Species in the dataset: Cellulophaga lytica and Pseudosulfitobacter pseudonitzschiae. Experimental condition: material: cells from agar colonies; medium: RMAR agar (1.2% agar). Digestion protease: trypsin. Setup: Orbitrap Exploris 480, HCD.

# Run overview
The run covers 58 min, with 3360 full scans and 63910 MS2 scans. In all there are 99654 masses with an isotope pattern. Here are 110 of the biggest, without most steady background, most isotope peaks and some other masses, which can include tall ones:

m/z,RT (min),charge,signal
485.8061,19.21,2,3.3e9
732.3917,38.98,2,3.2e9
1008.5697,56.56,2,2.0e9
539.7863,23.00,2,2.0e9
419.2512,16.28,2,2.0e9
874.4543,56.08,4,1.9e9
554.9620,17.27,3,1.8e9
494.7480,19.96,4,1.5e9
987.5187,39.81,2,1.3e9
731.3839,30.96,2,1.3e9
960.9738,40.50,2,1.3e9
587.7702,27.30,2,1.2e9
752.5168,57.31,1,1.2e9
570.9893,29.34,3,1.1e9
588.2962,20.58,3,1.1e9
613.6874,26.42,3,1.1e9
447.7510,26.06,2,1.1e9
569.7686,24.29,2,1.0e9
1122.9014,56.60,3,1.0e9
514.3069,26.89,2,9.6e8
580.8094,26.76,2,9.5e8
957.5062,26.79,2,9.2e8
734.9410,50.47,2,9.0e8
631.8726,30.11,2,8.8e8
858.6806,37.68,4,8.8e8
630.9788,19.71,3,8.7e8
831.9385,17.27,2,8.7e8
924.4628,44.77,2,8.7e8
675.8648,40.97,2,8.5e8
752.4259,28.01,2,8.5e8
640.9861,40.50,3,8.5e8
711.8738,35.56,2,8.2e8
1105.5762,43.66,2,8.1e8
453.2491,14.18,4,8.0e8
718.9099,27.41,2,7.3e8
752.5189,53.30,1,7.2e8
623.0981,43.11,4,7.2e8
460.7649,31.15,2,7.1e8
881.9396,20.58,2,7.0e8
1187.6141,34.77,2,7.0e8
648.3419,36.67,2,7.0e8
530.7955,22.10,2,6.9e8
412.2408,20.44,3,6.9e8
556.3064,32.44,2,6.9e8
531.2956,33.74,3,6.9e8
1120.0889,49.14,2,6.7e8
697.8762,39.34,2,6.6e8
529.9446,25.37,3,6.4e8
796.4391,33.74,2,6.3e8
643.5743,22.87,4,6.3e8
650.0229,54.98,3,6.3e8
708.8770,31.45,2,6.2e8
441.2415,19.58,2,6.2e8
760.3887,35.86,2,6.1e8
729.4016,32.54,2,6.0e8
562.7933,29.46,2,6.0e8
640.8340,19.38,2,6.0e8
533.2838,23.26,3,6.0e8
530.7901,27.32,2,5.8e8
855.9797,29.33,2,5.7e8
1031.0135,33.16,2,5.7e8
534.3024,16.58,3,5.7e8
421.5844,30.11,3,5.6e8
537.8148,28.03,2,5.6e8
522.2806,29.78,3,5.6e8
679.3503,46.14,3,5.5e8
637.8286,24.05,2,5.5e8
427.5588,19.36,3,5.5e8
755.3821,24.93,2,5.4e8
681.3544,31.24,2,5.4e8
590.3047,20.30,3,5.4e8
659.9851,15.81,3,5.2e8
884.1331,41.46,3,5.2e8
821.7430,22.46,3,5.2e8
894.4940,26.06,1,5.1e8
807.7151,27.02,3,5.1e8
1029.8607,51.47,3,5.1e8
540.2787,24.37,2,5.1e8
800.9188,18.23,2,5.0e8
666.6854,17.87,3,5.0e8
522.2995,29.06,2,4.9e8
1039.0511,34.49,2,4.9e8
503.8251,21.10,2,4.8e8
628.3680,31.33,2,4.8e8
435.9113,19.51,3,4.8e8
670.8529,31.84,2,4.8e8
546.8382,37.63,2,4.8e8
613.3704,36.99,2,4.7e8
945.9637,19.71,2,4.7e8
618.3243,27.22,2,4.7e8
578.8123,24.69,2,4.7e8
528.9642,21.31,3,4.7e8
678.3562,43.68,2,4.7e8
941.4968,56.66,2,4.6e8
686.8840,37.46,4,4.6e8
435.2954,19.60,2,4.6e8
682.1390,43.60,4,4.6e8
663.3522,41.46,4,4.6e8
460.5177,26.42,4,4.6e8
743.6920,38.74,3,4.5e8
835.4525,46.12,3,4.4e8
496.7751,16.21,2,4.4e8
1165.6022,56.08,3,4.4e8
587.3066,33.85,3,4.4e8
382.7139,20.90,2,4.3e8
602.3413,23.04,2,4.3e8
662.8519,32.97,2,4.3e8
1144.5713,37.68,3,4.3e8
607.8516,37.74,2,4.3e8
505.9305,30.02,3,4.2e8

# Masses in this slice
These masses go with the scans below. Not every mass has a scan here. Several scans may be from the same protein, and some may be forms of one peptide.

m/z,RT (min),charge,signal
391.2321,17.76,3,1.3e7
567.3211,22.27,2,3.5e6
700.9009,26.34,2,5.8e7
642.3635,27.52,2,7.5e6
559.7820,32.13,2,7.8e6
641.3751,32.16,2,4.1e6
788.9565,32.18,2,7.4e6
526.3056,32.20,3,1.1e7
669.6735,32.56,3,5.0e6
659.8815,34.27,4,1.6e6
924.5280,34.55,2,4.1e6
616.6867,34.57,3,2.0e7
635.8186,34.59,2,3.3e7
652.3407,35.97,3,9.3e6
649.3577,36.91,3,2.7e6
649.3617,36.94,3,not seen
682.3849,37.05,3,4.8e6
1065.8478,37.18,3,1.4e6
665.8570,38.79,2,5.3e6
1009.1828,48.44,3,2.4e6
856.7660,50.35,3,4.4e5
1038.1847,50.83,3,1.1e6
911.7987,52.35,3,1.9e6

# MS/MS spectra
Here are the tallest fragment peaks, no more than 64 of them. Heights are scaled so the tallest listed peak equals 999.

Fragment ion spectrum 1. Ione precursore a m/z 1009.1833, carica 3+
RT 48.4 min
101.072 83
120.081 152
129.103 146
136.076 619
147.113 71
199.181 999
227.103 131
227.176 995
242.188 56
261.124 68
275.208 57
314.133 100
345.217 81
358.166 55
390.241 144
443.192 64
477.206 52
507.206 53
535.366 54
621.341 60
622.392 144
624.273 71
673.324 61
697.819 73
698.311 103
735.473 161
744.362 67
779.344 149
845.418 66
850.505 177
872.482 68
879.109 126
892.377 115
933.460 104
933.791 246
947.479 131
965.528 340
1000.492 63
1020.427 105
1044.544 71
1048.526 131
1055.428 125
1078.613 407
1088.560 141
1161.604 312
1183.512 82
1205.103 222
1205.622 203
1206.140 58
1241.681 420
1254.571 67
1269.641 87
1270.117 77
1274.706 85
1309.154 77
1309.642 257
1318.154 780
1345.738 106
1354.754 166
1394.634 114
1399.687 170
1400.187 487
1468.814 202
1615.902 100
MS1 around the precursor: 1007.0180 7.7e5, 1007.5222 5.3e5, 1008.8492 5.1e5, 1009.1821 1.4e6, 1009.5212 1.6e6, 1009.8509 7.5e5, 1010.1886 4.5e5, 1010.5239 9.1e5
Ion assignments: none
Candidates, best first: unidentified
A peptide near this m/z would explain some peaks: AMLEDIAILTGGTVISEER/2 at m/z 1009.53, with 673.324 b6, 744.362 b7, 947.479 y9, 1048.526 y10, 1161.604 y11, 1345.738 y13

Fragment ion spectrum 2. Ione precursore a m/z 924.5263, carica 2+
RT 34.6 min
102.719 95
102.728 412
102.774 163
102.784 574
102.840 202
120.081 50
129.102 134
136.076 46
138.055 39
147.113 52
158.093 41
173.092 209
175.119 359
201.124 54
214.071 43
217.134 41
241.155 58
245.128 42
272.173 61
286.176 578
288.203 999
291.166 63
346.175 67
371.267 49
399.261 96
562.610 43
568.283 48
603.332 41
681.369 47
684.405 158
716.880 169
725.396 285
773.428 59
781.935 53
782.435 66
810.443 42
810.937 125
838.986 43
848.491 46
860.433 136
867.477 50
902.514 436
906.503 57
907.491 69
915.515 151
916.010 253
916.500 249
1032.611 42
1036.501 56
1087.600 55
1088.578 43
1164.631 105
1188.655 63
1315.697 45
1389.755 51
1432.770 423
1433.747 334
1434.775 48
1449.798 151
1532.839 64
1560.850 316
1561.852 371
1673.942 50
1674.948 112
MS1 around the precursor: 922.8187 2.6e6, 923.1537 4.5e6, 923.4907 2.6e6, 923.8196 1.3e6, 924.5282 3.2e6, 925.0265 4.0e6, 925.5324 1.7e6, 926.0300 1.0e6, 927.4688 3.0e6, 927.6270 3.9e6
Ion assignments: 175.119 y1, 288.203 y2, 684.405 y6, 603.332 y10^2+, 1449.798 y12, 725.396 y12^2+, 781.935 y13^2+, 173.092 b2, 286.176 b3, 399.261 b4, 907.491 b8, 1164.631 b10, 1560.850 b14, 1673.942 b15, 158.093 y1-17, 1087.600 y9-17, 1432.770 y12-17, 716.880 y12-17^2+, 773.428 y13-17^2+, 371.267 a4, 915.515 prec-18^2+, 916.010 prec-17^2+, 217.134 int PF-28, 245.128 int PF, 346.175 int PFT, 120.081 imm(F), 136.076 imm(Y), 782.435 y13^2+ 13C, 1561.852 b14 13C
Candidates, best first:
  TALLPFTYTRPVAEIR - 0.99

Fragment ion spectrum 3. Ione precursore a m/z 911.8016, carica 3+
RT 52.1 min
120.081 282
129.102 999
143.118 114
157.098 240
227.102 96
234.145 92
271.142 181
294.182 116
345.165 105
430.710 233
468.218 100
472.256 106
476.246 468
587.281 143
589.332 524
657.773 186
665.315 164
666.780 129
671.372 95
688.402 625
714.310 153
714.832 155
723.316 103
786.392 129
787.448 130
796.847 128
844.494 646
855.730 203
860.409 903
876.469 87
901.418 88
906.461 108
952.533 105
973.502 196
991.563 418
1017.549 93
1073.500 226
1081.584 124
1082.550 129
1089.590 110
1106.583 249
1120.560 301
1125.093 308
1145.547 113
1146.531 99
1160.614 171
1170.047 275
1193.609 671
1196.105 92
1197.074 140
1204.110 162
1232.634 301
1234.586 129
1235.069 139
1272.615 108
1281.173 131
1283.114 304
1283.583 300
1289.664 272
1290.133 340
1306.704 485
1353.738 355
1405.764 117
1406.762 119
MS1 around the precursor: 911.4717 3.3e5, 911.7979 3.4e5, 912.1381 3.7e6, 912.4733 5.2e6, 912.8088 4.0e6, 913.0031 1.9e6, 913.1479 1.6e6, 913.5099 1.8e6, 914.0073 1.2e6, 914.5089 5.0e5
Ion assignments: none
Candidates, best first: no reliable match

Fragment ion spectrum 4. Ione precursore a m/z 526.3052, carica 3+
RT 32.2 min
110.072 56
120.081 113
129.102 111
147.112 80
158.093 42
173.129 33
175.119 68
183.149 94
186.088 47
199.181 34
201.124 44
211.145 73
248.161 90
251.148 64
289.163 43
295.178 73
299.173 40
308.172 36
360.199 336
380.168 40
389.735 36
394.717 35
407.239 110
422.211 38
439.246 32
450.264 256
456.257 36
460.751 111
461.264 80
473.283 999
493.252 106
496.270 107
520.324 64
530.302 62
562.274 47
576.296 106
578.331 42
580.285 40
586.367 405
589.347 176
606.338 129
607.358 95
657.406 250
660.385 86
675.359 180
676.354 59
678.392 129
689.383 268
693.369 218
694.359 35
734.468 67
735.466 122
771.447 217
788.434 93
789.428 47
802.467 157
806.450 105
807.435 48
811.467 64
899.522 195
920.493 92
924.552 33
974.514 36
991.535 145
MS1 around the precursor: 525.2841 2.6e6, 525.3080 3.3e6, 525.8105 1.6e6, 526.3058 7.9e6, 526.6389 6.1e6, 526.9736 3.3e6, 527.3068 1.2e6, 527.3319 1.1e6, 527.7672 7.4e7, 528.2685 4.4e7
Ion assignments: 147.112 y1, 576.296 y5, 689.383 y6, 802.467 y7, 899.522 y8, 450.264 y8^2+, 251.148 b2, 308.172 b3, 407.239 b4, 520.324 b5, 607.358 b6, 678.392 b7, 129.102 y1-18, 589.347 b6-18, 295.178 b6-18^2+, 660.385 b7-18, 110.072 imm(H)
Candidates, best first:
  HLGVLSAPLIDNSLK - 0.90

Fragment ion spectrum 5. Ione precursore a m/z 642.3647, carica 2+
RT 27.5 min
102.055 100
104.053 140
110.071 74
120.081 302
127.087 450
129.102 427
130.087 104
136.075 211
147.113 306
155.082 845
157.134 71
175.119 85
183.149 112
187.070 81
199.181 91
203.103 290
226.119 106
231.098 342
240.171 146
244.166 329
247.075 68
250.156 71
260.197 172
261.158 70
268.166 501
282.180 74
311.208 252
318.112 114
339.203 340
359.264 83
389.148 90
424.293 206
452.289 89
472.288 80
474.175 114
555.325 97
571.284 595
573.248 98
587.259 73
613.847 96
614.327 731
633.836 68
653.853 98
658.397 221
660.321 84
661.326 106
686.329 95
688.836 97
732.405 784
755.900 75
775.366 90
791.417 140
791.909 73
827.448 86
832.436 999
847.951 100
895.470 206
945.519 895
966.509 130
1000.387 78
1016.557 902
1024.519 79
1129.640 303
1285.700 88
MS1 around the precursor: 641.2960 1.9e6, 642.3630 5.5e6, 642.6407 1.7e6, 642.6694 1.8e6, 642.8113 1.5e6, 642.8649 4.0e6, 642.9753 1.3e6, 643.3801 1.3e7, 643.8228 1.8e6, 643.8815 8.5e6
Ion assignments: 147.113 y1, 260.197 y2, 359.264 y3, 832.436 y7, 945.519 y8, 1016.557 y9, 1129.640 y10, 613.847 y11^2+, 155.082 b2, 268.166 b3, 339.203 b4, 452.289 b5, 1024.519 b10, 129.102 y1-18, 130.087 y1-17, 250.156 b3-18, 127.087 a2, 240.171 a3, 311.208 a4, 424.293 a5, 282.180 int PLA, 474.175 int C[+71.0371]NNA
Candidates, best first:
  GPLALC[+71.0371]NNAVIK - 0.90

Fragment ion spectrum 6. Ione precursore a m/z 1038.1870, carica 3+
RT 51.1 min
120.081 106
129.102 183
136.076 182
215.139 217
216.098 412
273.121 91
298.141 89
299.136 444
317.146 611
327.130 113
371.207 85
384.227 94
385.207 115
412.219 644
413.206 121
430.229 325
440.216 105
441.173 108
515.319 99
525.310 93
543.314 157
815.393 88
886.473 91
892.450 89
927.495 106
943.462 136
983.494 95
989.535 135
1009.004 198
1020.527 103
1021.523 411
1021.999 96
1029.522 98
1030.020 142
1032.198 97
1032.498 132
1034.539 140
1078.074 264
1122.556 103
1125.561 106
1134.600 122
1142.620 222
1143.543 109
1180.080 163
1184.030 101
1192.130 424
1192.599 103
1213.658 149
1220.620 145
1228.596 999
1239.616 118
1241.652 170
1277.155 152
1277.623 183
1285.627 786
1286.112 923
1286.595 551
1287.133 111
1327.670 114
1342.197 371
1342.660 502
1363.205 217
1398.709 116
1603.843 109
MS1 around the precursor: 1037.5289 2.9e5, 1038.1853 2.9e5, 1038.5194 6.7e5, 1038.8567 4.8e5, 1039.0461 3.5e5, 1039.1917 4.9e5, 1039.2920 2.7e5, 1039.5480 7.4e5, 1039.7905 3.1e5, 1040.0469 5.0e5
Ion assignments: 1009.004 y17^2+, 1122.556 y19^2+, 1180.080 y20^2+, 1228.596 y21^2+, 1285.627 y22^2+, 1398.709 y24^2+, 216.098 b2, 317.146 b3, 430.229 b4, 543.314 b5, 983.494 b9, 129.102 y1-18, 299.136 b3-18, 412.219 b4-18, 413.206 b4-17, 525.310 b5-18, 515.319 a5, 1032.198 prec-18^3+, 1032.498 prec-17^3+, 215.139 int TL, 327.130 int NPD, 440.216 int INPD, 441.173 int NPDN, 120.081 imm(F), 136.076 imm(Y)
Candidates, best first:
  TNTLINPDNIFIEEGAKVEYC[+71.0371]MLNATK - 0.90

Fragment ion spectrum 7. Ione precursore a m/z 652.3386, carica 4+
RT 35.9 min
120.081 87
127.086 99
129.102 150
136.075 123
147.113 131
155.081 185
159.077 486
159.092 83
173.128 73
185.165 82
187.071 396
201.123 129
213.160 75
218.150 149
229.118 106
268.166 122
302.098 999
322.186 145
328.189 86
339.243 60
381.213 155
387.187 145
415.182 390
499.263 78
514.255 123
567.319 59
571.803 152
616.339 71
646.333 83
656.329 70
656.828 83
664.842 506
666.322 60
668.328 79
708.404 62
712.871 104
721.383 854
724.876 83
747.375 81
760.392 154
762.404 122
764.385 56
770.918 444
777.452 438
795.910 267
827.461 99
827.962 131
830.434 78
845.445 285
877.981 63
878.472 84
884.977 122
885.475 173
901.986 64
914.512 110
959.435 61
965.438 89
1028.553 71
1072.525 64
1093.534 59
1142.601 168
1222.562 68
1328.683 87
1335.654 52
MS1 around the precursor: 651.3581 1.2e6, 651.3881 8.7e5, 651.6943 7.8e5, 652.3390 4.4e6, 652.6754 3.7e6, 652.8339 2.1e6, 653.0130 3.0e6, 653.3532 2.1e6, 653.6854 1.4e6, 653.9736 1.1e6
Ion assignments: 147.113 y1, 616.339 y10^2+, 708.404 y12^2+, 830.434 y14^2+, 499.263 b4, 646.333 b5, 747.375 b6, 129.102 y1-18, 764.385 y6-17, 120.081 imm(F)
Candidates, best first:
  RNVEFTAEDEAILTHVFEETKK - 0.90
Likely also present: DADLVLWNNHPLSVYAK/3 at m/z 652.34, with 187.071 b2, 218.150 y2, 302.098 b3, 381.213 y3, 415.182 b4, 514.255 b5, 777.452 y7, 914.512 y8, 1028.553 y9, 1142.601 y10, 1328.683 y11

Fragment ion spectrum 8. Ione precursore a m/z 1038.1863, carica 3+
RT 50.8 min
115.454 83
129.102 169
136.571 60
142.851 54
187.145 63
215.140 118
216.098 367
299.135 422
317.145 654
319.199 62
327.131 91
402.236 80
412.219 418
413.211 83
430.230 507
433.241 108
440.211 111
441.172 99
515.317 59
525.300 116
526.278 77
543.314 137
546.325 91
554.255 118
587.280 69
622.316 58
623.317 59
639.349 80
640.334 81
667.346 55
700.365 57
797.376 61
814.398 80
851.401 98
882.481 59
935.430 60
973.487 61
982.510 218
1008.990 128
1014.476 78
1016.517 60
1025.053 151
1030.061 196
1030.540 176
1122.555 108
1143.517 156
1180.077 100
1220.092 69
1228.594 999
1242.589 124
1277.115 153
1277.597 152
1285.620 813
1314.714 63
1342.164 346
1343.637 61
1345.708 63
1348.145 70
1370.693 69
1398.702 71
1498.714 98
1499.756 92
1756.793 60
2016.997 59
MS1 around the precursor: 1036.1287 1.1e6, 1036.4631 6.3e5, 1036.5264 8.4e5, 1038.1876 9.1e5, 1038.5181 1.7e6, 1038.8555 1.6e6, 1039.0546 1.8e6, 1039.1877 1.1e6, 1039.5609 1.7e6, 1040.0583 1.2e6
Same precursor as scan 6 and at about the same time. Recurring here: scan 6's b4, b5, y17^2+, y19^2+, y20^2+, y21^2+, y22^2+ and y24^2+.
Ion assignments: 319.199 y3, 433.241 y4, 546.325 y5, 851.401 y7, 1014.476 y8, 1143.517 y9, 1242.589 y10, 1370.693 y11, 814.398 y14^2+, 2016.997 y17, 1008.990 y17^2+, 1122.555 y19^2+, 1180.077 y20^2+, 1228.594 y21^2+, 1285.620 y22^2+, 1342.164 y23^2+, 1398.702 y24^2+, 216.098 b2, 317.145 b3, 430.230 b4, 543.314 b5, 129.102 y1-18, 1220.092 y21-17^2+, 1277.115 y22-17^2+, 299.135 b3-18, 412.219 b4-18, 525.300 b5-18, 639.349 b6-18, 640.334 b6-17, 402.236 a4, 515.317 a5, 187.145 int TL-28, 215.140 int TL, 327.131 int NPD, 440.211 int INPD, 441.172 int NPDN, 587.280 int PDNIF, 700.365 int PDNIFI
Candidates, best first:
  TNTLINPDNIFIEEGAKVEYC[+71.0371]MLNATK - 0.90

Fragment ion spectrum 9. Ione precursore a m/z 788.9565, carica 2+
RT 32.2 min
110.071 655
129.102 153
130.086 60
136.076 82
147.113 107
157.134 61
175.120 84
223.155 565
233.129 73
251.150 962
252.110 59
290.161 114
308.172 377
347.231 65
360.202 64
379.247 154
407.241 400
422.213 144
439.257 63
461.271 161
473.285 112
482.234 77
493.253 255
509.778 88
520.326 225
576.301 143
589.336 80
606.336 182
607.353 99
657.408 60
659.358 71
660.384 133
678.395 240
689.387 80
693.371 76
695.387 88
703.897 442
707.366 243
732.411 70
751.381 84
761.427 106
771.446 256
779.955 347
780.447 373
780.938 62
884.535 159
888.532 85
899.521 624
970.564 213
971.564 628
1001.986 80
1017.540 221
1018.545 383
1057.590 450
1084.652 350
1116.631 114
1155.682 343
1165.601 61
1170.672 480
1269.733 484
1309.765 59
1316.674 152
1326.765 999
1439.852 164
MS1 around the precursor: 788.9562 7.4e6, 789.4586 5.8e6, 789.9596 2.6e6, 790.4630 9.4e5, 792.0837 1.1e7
The same neutral mass as scan 4, in a different charge state and at about the same time. The peaks in common include that scan's b4, b5, b6, b7, y1, y5, y6 and y8.
Ion assignments: 147.113 y1, 347.231 y3, 461.271 y4, 576.301 y5, 689.387 y6, 899.521 y8, 970.564 y9, 1057.590 y10, 1170.672 y11, 1269.733 y12, 1326.765 y13, 1439.852 y14, 251.150 b2, 308.172 b3, 407.241 b4, 520.326 b5, 607.353 b6, 678.395 b7, 888.532 b9, 1116.631 b11, 659.358 b13^2+, 129.102 y1-18, 130.086 y1-17, 290.161 b3-18, 660.384 b7-18, 223.155 a2, 379.247 a4, 779.955 prec-18^2+, 780.447 prec-17^2+, 439.257 int PLID, 110.071 imm(H)
Candidates, best first:
  HLGVLSAPLIDNSLK - 0.99

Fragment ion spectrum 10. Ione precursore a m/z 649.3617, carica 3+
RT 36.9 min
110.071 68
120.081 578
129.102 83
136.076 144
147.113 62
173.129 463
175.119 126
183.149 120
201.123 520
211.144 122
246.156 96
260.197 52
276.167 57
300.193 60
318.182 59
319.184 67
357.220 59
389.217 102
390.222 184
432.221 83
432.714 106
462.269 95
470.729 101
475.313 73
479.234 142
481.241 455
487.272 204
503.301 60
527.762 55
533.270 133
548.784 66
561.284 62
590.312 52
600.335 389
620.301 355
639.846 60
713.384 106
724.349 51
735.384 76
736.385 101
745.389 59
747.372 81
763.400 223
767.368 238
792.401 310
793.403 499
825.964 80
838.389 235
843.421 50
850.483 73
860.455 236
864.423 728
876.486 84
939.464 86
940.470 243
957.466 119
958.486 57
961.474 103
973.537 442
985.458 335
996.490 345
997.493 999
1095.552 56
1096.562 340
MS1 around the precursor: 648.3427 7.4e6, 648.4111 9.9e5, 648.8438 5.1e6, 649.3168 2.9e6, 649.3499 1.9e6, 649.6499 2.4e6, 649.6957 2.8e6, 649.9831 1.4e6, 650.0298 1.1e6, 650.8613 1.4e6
Ion assignments: 147.113 y1, 600.335 y5, 763.400 y6, 876.486 y7, 713.384 b6, 860.455 b7, 973.537 b8, 487.272 b8^2+, 129.102 y1-18, 745.389 y6-18, 850.483 y14-18^2+, 843.421 b7-17, 201.123 a2, 120.081 imm(F), 136.076 imm(Y)
Candidates, best first:
  IDKNEIFLPLYPEVQK - 0.99

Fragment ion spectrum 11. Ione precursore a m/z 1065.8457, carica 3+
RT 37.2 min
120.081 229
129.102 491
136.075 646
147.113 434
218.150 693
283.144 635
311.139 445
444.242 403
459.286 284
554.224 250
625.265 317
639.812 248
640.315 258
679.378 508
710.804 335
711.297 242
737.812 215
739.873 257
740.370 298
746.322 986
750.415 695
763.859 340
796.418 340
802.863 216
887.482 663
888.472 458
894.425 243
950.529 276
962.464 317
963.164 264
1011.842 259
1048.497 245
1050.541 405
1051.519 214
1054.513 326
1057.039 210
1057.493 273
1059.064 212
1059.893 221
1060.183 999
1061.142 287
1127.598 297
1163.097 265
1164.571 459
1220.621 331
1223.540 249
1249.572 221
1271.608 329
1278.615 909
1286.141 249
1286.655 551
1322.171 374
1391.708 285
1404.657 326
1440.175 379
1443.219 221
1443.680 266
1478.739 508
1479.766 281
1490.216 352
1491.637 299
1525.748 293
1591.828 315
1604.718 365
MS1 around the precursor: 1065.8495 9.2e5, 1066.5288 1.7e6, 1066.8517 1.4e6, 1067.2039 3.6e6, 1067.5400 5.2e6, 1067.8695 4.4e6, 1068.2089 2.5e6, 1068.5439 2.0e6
Ion assignments: 147.113 y1, 218.150 y2, 459.286 y5, 679.378 y7, 750.415 y8, 887.482 y9, 444.242 y9^2+, 1050.541 y10, 1164.571 y11, 1278.615 y12, 639.812 y12^2+, 1391.708 y13, 1478.739 y14, 739.873 y14^2+, 1591.828 y15, 796.418 y15^2+, 888.472 y17^2+, 1059.064 y20^2+, 1127.598 y21^2+, 1163.097 y22^2+, 1220.621 y23^2+, 1286.141 y24^2+, 1443.219 y27^2+, 311.139 b2, 554.224 b4, 625.265 b5, 710.804 b12^2+, 1491.637 b13, 746.322 b13^2+, 1604.718 b14, 802.863 b14^2+, 1404.657 b25^2+, 1440.175 b26^2+, 129.102 y1-18, 737.812 b13-17^2+, 283.144 a2, 1060.183 prec-17^3+, 120.081 imm(F), 136.075 imm(Y), 640.315 y12^2+ 13C, 740.370 y14^2+ 13C
Candidates, best first:
  YFNEAMDAHNLNAILSINNYHAGYAAVAK - 0.90

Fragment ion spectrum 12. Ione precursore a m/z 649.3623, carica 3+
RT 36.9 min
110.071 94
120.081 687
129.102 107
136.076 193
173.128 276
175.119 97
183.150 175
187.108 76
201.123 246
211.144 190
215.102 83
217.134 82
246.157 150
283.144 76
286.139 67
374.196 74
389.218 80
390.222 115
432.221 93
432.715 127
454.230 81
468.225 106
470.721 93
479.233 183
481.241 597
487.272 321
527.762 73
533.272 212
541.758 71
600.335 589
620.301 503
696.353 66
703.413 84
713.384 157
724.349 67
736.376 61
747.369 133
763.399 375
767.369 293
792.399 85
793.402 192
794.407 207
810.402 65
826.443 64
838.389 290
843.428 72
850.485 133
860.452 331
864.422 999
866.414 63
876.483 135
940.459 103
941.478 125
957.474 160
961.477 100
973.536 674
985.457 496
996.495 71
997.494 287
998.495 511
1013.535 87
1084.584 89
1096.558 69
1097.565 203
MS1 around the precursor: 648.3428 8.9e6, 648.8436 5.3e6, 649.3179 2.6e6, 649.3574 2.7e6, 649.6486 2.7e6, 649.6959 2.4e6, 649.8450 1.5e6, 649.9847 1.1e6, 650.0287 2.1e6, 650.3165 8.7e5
The same precursor as scan 10 and at about the same time. Shared peaks include that scan's b6, b7, b8, b8^2+, y5, y6 and y7.
Ion assignments: 600.335 y5, 763.399 y6, 876.483 y7, 713.384 b6, 860.452 b7, 973.536 b8, 487.272 b8^2+, 129.102 y1-18, 454.230 b4-17, 696.353 b6-17, 843.428 b7-17, 201.123 a2, 120.081 imm(F), 136.076 imm(Y)
Candidates, best first:
  IDKNEIFLPLYPEVQK - 0.90

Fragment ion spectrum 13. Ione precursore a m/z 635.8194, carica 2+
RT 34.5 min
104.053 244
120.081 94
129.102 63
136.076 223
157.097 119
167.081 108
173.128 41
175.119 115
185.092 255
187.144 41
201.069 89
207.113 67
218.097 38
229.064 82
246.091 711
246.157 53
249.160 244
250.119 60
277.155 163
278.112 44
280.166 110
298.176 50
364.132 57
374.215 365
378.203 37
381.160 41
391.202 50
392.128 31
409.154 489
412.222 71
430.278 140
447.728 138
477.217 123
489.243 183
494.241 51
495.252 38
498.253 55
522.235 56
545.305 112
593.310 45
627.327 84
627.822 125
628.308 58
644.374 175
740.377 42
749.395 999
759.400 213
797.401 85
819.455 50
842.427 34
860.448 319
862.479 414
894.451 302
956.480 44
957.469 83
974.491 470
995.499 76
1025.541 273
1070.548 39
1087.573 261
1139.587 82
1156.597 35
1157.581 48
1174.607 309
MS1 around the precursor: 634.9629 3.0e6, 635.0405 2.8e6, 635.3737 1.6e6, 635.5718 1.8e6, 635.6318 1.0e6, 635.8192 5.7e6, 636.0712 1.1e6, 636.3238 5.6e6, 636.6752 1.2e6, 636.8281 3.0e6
Ion assignments: 175.119 y1, 246.157 y2, 374.215 y4, 489.243 y5, 749.395 y7, 862.479 y8, 1025.541 y9, 1139.587 y10, 246.091 b2, 409.154 b3, 522.235 b4, 229.064 b2-17, 392.128 b3-17, 218.097 a2, 381.160 a3, 494.241 a4, 249.160 int YI-28, 250.119 int NY-28, 277.155 int YI, 278.112 int NY, 104.053 imm(M), 120.081 imm(F), 136.076 imm(Y)
Candidates, best first:
  MNYILFDGAAR - 0.99

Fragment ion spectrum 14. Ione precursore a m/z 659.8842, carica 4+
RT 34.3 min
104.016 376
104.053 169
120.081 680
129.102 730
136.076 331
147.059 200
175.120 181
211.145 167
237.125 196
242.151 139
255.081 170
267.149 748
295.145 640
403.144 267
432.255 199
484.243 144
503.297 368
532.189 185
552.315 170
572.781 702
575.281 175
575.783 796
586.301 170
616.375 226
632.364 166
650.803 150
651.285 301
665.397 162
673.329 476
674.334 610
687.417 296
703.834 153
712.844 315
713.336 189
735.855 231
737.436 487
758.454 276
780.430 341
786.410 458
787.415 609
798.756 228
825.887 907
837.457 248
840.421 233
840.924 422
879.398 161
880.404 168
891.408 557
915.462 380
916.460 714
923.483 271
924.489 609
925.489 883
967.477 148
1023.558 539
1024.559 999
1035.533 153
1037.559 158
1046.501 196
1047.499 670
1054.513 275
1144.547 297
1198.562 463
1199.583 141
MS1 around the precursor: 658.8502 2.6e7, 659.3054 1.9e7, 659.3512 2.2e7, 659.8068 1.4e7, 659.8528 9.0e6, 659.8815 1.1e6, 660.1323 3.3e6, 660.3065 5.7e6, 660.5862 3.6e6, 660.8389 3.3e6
Ion assignments: 175.120 y1, 552.315 y4, 665.397 y5, 780.430 y6, 1037.559 y8, 632.364 y10^2+, 737.436 y12^2+, 1035.533 b9, 136.076 imm(Y)
Candidates, best first:
  LSEKEYTALKPLILEKDIYTLR - 0.90
Likely also present: RADGNPNTHAFVGSPEMVAAIAISGR/4 at m/z 660.34, with 432.255 y4, 616.375 y6, 687.417 y7, 758.454 y8

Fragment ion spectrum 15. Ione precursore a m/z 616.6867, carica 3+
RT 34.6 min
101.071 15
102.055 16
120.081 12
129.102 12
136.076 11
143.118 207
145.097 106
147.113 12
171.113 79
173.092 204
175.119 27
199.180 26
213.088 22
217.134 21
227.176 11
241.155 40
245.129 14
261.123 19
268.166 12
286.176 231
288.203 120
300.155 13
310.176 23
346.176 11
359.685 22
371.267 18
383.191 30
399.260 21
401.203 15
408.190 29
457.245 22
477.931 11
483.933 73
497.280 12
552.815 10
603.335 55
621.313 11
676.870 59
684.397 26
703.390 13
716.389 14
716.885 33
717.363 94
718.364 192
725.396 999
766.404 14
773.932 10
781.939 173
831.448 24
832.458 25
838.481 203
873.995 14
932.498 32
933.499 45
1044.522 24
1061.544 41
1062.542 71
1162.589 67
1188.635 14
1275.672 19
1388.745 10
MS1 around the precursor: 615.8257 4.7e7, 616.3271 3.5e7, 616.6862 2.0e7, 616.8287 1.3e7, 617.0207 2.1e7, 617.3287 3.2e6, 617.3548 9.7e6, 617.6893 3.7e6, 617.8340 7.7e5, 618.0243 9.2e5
Same neutral mass as scan 2, in a different charge state and at about the same time. Recurring here: that scan's b2, b3, b4, y1, y2, y10^2+, y12^2+ and y13^2+.
Ion assignments: 175.119 y1, 288.203 y2, 552.815 y9^2+, 603.335 y10^2+, 676.870 y11^2+, 725.396 y12^2+, 781.939 y13^2+, 838.481 y14^2+, 873.995 y15^2+, 173.092 b2, 286.176 b3, 399.260 b4, 1188.635 y10-17, 716.389 y12-18^2+, 716.885 y12-17^2+, 268.166 b3-18, 145.097 a2, 371.267 a4, 199.180 int LL-28, 217.134 int PF-28, 227.176 int LL, 245.129 int PF, 346.176 int PFT, 102.055 imm(E), 120.081 imm(F), 136.076 imm(Y)
Candidates, best first:
  TALLPFTYTRPVAEIR - 0.99
Likely also present: GIETIPYFYK/2 at m/z 615.83, with 147.113 y1, 171.113 b2, 300.155 b3, 310.176 y2, 401.203 b4, 457.245 y3, 717.363 y5

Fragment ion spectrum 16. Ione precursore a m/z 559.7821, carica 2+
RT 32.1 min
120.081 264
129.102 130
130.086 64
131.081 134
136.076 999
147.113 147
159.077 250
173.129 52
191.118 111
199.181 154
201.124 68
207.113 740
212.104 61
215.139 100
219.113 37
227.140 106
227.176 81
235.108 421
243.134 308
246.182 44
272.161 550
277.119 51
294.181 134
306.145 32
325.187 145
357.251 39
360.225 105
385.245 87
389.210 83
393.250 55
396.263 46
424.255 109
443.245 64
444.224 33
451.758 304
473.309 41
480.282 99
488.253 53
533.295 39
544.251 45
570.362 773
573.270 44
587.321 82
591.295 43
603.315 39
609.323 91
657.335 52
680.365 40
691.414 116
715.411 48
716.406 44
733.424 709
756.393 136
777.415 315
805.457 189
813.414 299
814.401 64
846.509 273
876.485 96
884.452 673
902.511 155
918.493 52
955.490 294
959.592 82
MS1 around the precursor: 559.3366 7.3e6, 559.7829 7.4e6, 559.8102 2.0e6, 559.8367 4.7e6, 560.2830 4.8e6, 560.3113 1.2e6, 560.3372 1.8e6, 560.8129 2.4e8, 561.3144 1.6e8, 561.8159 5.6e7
Ion assignments: 147.113 y1, 294.181 y2, 393.250 y3, 480.282 y4, 609.323 y5, 756.393 y6, 813.414 y7, 884.452 y8, 955.490 y9, 235.108 b2, 306.145 b3, 129.102 y1-18, 130.086 y1-17, 207.113 a2, 277.119 int FE, 120.081 imm(F), 136.076 imm(Y)
Candidates, best first:
  YAAGFESVFK - 0.99
Likely also present: SALLYPLNVK/2 at m/z 559.34, with 159.077 b2, 246.182 y2, 272.161 b3, 360.225 y3, 385.245 b4, 473.309 y4, 570.362 y5, 733.424 y6, 846.509 y7, 959.592 y8

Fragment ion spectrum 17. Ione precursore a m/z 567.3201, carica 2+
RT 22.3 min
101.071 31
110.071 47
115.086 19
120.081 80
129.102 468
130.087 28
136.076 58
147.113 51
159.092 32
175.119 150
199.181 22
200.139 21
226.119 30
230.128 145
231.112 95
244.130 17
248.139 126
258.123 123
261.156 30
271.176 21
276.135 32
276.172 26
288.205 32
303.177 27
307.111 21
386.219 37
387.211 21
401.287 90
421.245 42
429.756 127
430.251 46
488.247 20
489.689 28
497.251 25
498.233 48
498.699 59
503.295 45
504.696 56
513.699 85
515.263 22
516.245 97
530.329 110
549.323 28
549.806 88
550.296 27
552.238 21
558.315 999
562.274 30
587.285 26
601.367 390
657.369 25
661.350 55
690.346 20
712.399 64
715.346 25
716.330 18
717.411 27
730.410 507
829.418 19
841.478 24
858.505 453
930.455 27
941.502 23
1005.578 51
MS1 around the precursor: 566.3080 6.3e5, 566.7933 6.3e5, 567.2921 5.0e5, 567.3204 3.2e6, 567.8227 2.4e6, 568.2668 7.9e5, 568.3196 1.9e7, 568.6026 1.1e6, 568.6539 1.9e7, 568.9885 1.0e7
Ion assignments: 175.119 y1, 288.205 y2, 401.287 y3, 530.329 y4, 601.367 y5, 730.410 y6, 858.505 y7, 429.756 y7^2+, 1005.578 y8, 503.295 y8^2+, 276.135 b2, 271.176 y2-17, 712.399 y6-18, 841.478 y7-17, 421.245 y7-17^2+, 258.123 b2-18, 386.219 b3-18, 515.263 b4-18, 516.245 b4-17, 587.285 b5-17, 715.346 b6-18, 716.330 b6-17, 941.502 b8-18, 101.071 a1, 248.139 a2, 558.315 prec-18^2+, 276.172 int FK, 120.081 imm(F)
Candidates, best first:
  QFKEAELLR - 0.99

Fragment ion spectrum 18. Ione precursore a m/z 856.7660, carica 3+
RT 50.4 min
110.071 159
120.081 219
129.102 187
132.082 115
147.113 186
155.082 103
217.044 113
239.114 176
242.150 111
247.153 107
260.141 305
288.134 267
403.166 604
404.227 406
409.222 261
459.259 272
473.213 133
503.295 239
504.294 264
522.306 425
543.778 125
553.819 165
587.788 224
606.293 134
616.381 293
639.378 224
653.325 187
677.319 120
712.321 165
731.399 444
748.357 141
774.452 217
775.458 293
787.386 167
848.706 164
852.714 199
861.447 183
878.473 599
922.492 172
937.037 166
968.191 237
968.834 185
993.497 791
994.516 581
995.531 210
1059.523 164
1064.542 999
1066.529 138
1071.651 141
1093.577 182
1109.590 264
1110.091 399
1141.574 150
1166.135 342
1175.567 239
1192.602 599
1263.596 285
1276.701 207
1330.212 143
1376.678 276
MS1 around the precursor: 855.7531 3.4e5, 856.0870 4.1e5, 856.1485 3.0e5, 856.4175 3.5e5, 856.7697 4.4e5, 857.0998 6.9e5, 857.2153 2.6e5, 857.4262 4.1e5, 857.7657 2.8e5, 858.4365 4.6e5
Ion assignments: 404.227 y4, 503.295 y5, 616.381 y6, 731.399 y7, 878.473 y8, 993.497 y9, 1064.542 y10, 1192.602 y11, 288.134 b2, 403.166 b3, 1263.596 b11, 1376.678 b12, 861.447 y8-17, 1175.567 y11-17, 587.788 b10-18^2+, 260.141 a2, 242.150 int LQ, 120.081 imm(F)
Candidates, best first:
  TWDIFSKNEAALQADFDLVTAGR - 0.99

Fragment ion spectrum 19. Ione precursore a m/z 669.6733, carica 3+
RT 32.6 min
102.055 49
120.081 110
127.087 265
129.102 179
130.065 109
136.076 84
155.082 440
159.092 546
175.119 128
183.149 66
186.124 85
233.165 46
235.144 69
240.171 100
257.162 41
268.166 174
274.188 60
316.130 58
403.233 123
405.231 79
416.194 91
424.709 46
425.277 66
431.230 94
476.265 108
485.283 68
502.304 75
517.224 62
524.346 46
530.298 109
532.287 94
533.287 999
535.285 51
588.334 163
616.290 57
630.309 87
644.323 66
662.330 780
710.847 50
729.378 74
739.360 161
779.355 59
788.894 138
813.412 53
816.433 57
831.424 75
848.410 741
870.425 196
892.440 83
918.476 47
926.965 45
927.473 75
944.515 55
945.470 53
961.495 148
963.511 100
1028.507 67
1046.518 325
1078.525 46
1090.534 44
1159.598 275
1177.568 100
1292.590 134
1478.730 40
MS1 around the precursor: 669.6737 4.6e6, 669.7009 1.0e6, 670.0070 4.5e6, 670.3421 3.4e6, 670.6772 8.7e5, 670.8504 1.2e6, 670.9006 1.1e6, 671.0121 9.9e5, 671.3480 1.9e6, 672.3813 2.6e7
Ion assignments: 175.119 y1, 274.188 y2, 405.231 y3, 476.265 y4, 533.287 y5, 662.330 y6, 1177.568 y10, 1292.590 y11, 710.847 y12^2+, 739.360 y13^2+, 788.894 y14^2+, 870.425 y15^2+, 926.965 y16^2+, 155.082 b2, 268.166 b3, 431.230 b4, 530.298 b5, 257.162 y2-17, 644.323 y6-18, 813.412 b8-17, 127.087 a2, 240.171 a3, 403.233 a4, 502.304 a5, 186.124 int GK, 102.055 imm(E), 136.076 imm(Y), 159.092 imm(W), 927.473 y16^2+ 13C
Candidates, best first:
  GPIYVGKDAEIW[Oxidation]EGAMVR - 0.99
Likely also present: EFSKPEILVFDIPSKEK/3 at m/z 669.37, with 588.334 y5, 831.424 b7, 944.515 b8, 963.511 y8

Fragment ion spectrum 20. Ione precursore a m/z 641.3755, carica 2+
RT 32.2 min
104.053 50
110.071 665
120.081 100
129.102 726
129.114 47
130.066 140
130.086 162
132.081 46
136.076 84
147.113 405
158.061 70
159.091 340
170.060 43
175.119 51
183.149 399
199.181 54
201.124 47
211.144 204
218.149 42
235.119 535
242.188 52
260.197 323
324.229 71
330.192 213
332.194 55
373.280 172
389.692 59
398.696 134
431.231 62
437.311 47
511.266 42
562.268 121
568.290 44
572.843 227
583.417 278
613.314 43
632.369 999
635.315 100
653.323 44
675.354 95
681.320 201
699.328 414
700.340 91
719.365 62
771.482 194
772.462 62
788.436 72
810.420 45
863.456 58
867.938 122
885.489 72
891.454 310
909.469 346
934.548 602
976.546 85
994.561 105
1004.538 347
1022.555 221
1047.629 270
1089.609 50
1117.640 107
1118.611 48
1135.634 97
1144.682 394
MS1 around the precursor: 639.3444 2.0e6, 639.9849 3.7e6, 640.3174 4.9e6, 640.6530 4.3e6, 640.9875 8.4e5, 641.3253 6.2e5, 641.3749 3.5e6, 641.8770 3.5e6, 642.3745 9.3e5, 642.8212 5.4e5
Ion assignments: 147.113 y1, 260.197 y2, 373.280 y3, 583.417 y5, 771.482 y7, 934.548 y8, 1047.629 y9, 1144.682 y10, 572.843 y10^2+, 235.119 b2, 511.266 b4, 568.290 b5, 699.328 b6, 398.696 b7^2+, 909.469 b8, 1022.555 b9, 1135.634 b10, 129.102 y1-18, 130.086 y1-17, 242.188 y2-18, 330.192 b3-18, 681.320 b6-18, 389.692 b7-18^2+, 891.454 b8-18, 1004.538 b9-18, 994.561 a9, 632.369 prec-18^2+, 183.149 int PI-28, 211.144 int PI, 324.229 int PIL, 431.231 int PIYG, 437.311 int PILL, 562.268 int PIYGM, 104.053 imm(M), 110.071 imm(H), 136.076 imm(Y)
Candidates, best first:
  HPIYGMPILLK - 0.99

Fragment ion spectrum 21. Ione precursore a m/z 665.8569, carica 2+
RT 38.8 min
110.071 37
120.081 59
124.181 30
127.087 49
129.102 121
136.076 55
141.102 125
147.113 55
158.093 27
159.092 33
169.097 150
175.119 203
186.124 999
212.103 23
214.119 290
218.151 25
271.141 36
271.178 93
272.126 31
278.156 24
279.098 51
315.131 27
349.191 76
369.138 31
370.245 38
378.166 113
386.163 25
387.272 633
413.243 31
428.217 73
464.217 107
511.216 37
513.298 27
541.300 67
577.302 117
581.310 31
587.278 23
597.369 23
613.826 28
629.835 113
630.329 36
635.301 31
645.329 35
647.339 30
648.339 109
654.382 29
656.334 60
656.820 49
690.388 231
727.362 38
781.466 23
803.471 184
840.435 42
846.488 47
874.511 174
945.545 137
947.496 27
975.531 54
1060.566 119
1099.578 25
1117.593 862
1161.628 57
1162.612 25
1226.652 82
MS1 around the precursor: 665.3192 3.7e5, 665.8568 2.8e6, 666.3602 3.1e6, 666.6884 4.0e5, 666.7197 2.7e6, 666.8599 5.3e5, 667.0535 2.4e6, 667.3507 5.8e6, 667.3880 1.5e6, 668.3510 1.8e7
Ion assignments: 147.113 y1, 278.156 y2, 349.191 y3, 464.217 y4, 577.302 y5, 690.388 y6, 803.471 y7, 874.511 y8, 945.545 y9, 1060.566 y10, 1117.593 y11, 214.119 b2, 271.141 b3, 386.163 b4, 129.102 y1-18, 1099.578 y11-18, 369.138 b4-17, 511.216 b6-17, 186.124 a2, 272.126 int VGD, 315.131 int GDAA, 413.243 int LLDA
Candidates, best first:
  NVGDAAILLDAMK - 0.99

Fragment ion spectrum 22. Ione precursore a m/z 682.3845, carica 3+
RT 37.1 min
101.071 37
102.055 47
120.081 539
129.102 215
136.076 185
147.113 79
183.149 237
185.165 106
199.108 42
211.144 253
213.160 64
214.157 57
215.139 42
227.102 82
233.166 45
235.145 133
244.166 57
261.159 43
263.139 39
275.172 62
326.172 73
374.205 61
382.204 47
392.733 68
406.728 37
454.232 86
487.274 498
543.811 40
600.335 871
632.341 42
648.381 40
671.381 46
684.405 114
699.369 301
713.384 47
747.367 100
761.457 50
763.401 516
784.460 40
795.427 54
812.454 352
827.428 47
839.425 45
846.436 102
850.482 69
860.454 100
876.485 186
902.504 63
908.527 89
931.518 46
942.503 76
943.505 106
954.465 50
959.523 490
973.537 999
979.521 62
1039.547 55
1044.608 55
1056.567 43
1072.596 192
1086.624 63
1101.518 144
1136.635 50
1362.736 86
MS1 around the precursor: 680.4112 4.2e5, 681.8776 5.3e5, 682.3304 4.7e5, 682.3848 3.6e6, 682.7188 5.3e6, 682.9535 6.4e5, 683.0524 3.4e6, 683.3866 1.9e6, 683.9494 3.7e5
Compared with scan 12, the neutral mass is about 99.07 Da heavier. Shared peaks include scan 12's y5, y6 and y7. Shifted by that mass: scan 12's b6 to 812.454 (b7 here), b7 to 959.523 (b8 here).
Ion assignments: 147.113 y1, 275.172 y2, 600.335 y5, 763.401 y6, 382.204 y6^2+, 876.485 y7, 973.537 y8, 487.274 y8^2+, 1086.624 y9, 543.811 y9^2+, 795.427 y13^2+, 213.160 b2, 699.369 b6, 812.454 b7, 406.728 b7^2+, 959.523 b8, 129.102 y1-18, 850.482 y14-18^2+, 942.503 b8-17, 185.165 a2, 784.460 a7, 183.149 int LP-28, 199.108 int PE-28, 211.144 int LP, 227.102 int PE, 233.166 int IF-28, 261.159 int IF, 326.172 int PEV, 374.205 int PLY, 454.232 int PEVQ, 101.071 imm(Q), 102.055 imm(E), 120.081 imm(F), 136.076 imm(Y)
Candidates, best first:
  VIDKNEIFLPLYPEVQK - 0.99

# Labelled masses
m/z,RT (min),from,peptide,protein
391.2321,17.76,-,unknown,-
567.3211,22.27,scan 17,QFKEAELLR,Amidase (F0R9J0)
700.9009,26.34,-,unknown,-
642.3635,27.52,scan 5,GPLALC[+71.0371]NNAVIK,Sugar phosphate nucleotidyl transferase (F0RIN8)
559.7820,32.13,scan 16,YAAGFESVFK,Amidase (F0R9J0)
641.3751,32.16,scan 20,HPIYGMPILLK,Amidase (F0R9J0)
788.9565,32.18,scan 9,HLGVLSAPLIDNSLK,Amidase (F0R9J0)
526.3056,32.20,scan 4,HLGVLSAPLIDNSLK,Amidase (F0R9J0)
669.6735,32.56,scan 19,GPIYVGKDAEIW[Oxidation]EGAMVR,Sugar phosphate nucleotidyl transferase (F0RIN8)
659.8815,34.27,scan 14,LSEKEYTALKPLILEKDIYTLR,Amidase (F0R9J0)
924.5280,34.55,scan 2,TALLPFTYTRPVAEIR,Sugar phosphate nucleotidyl transferase (F0RIN8)
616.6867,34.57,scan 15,TALLPFTYTRPVAEIR,Sugar phosphate nucleotidyl transferase (F0RIN8)
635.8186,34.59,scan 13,MNYILFDGAAR,Sugar phosphate nucleotidyl transferase (F0RIN8)
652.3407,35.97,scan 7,RNVEFTAEDEAILTHVFEETKK,Sugar phosphate nucleotidyl transferase (F0RIN8)
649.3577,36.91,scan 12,IDKNEIFLPLYPEVQK,Amidase (F0R9J0)
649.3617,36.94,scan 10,IDKNEIFLPLYPEVQK,Amidase (F0R9J0)
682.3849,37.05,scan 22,VIDKNEIFLPLYPEVQK,Amidase (F0R9J0)
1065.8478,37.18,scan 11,YFNEAMDAHNLNAILSINNYHAGYAAVAK,Amidase (F0R9J0)
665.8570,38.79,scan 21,NVGDAAILLDAMK,Amidase (F0R9J0)
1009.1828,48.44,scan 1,unknown,-
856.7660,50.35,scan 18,TWDIFSKNEAALQADFDLVTAGR,Sugar phosphate nucleotidyl transferase (F0RIN8)
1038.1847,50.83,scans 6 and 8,TNTLINPDNIFIEEGAKVEYC[+71.0371]MLNATK,Sugar phosphate nucleotidyl transferase (F0RIN8)
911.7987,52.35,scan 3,unknown,-

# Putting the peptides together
- Scans 2, 5, 6, 7, 8, 13, 15, 18 and 19: 7 peptides of Sugar phosphate nucleotidyl transferase (Celly_2565, F0RIN8). These scans cover residues 1-27, 129-151, 159-215 and 366-387 of its 391 residues.
- Scans 4, 9, 10, 11, 12, 14, 16, 17, 20, 21 and 22: 9 peptides of Amidase (Celly_0477, F0R9J0). These scans cover residues 70-108, 171-181, 326-338, 351-365, 487-515 and 540-558 of its 567 residues.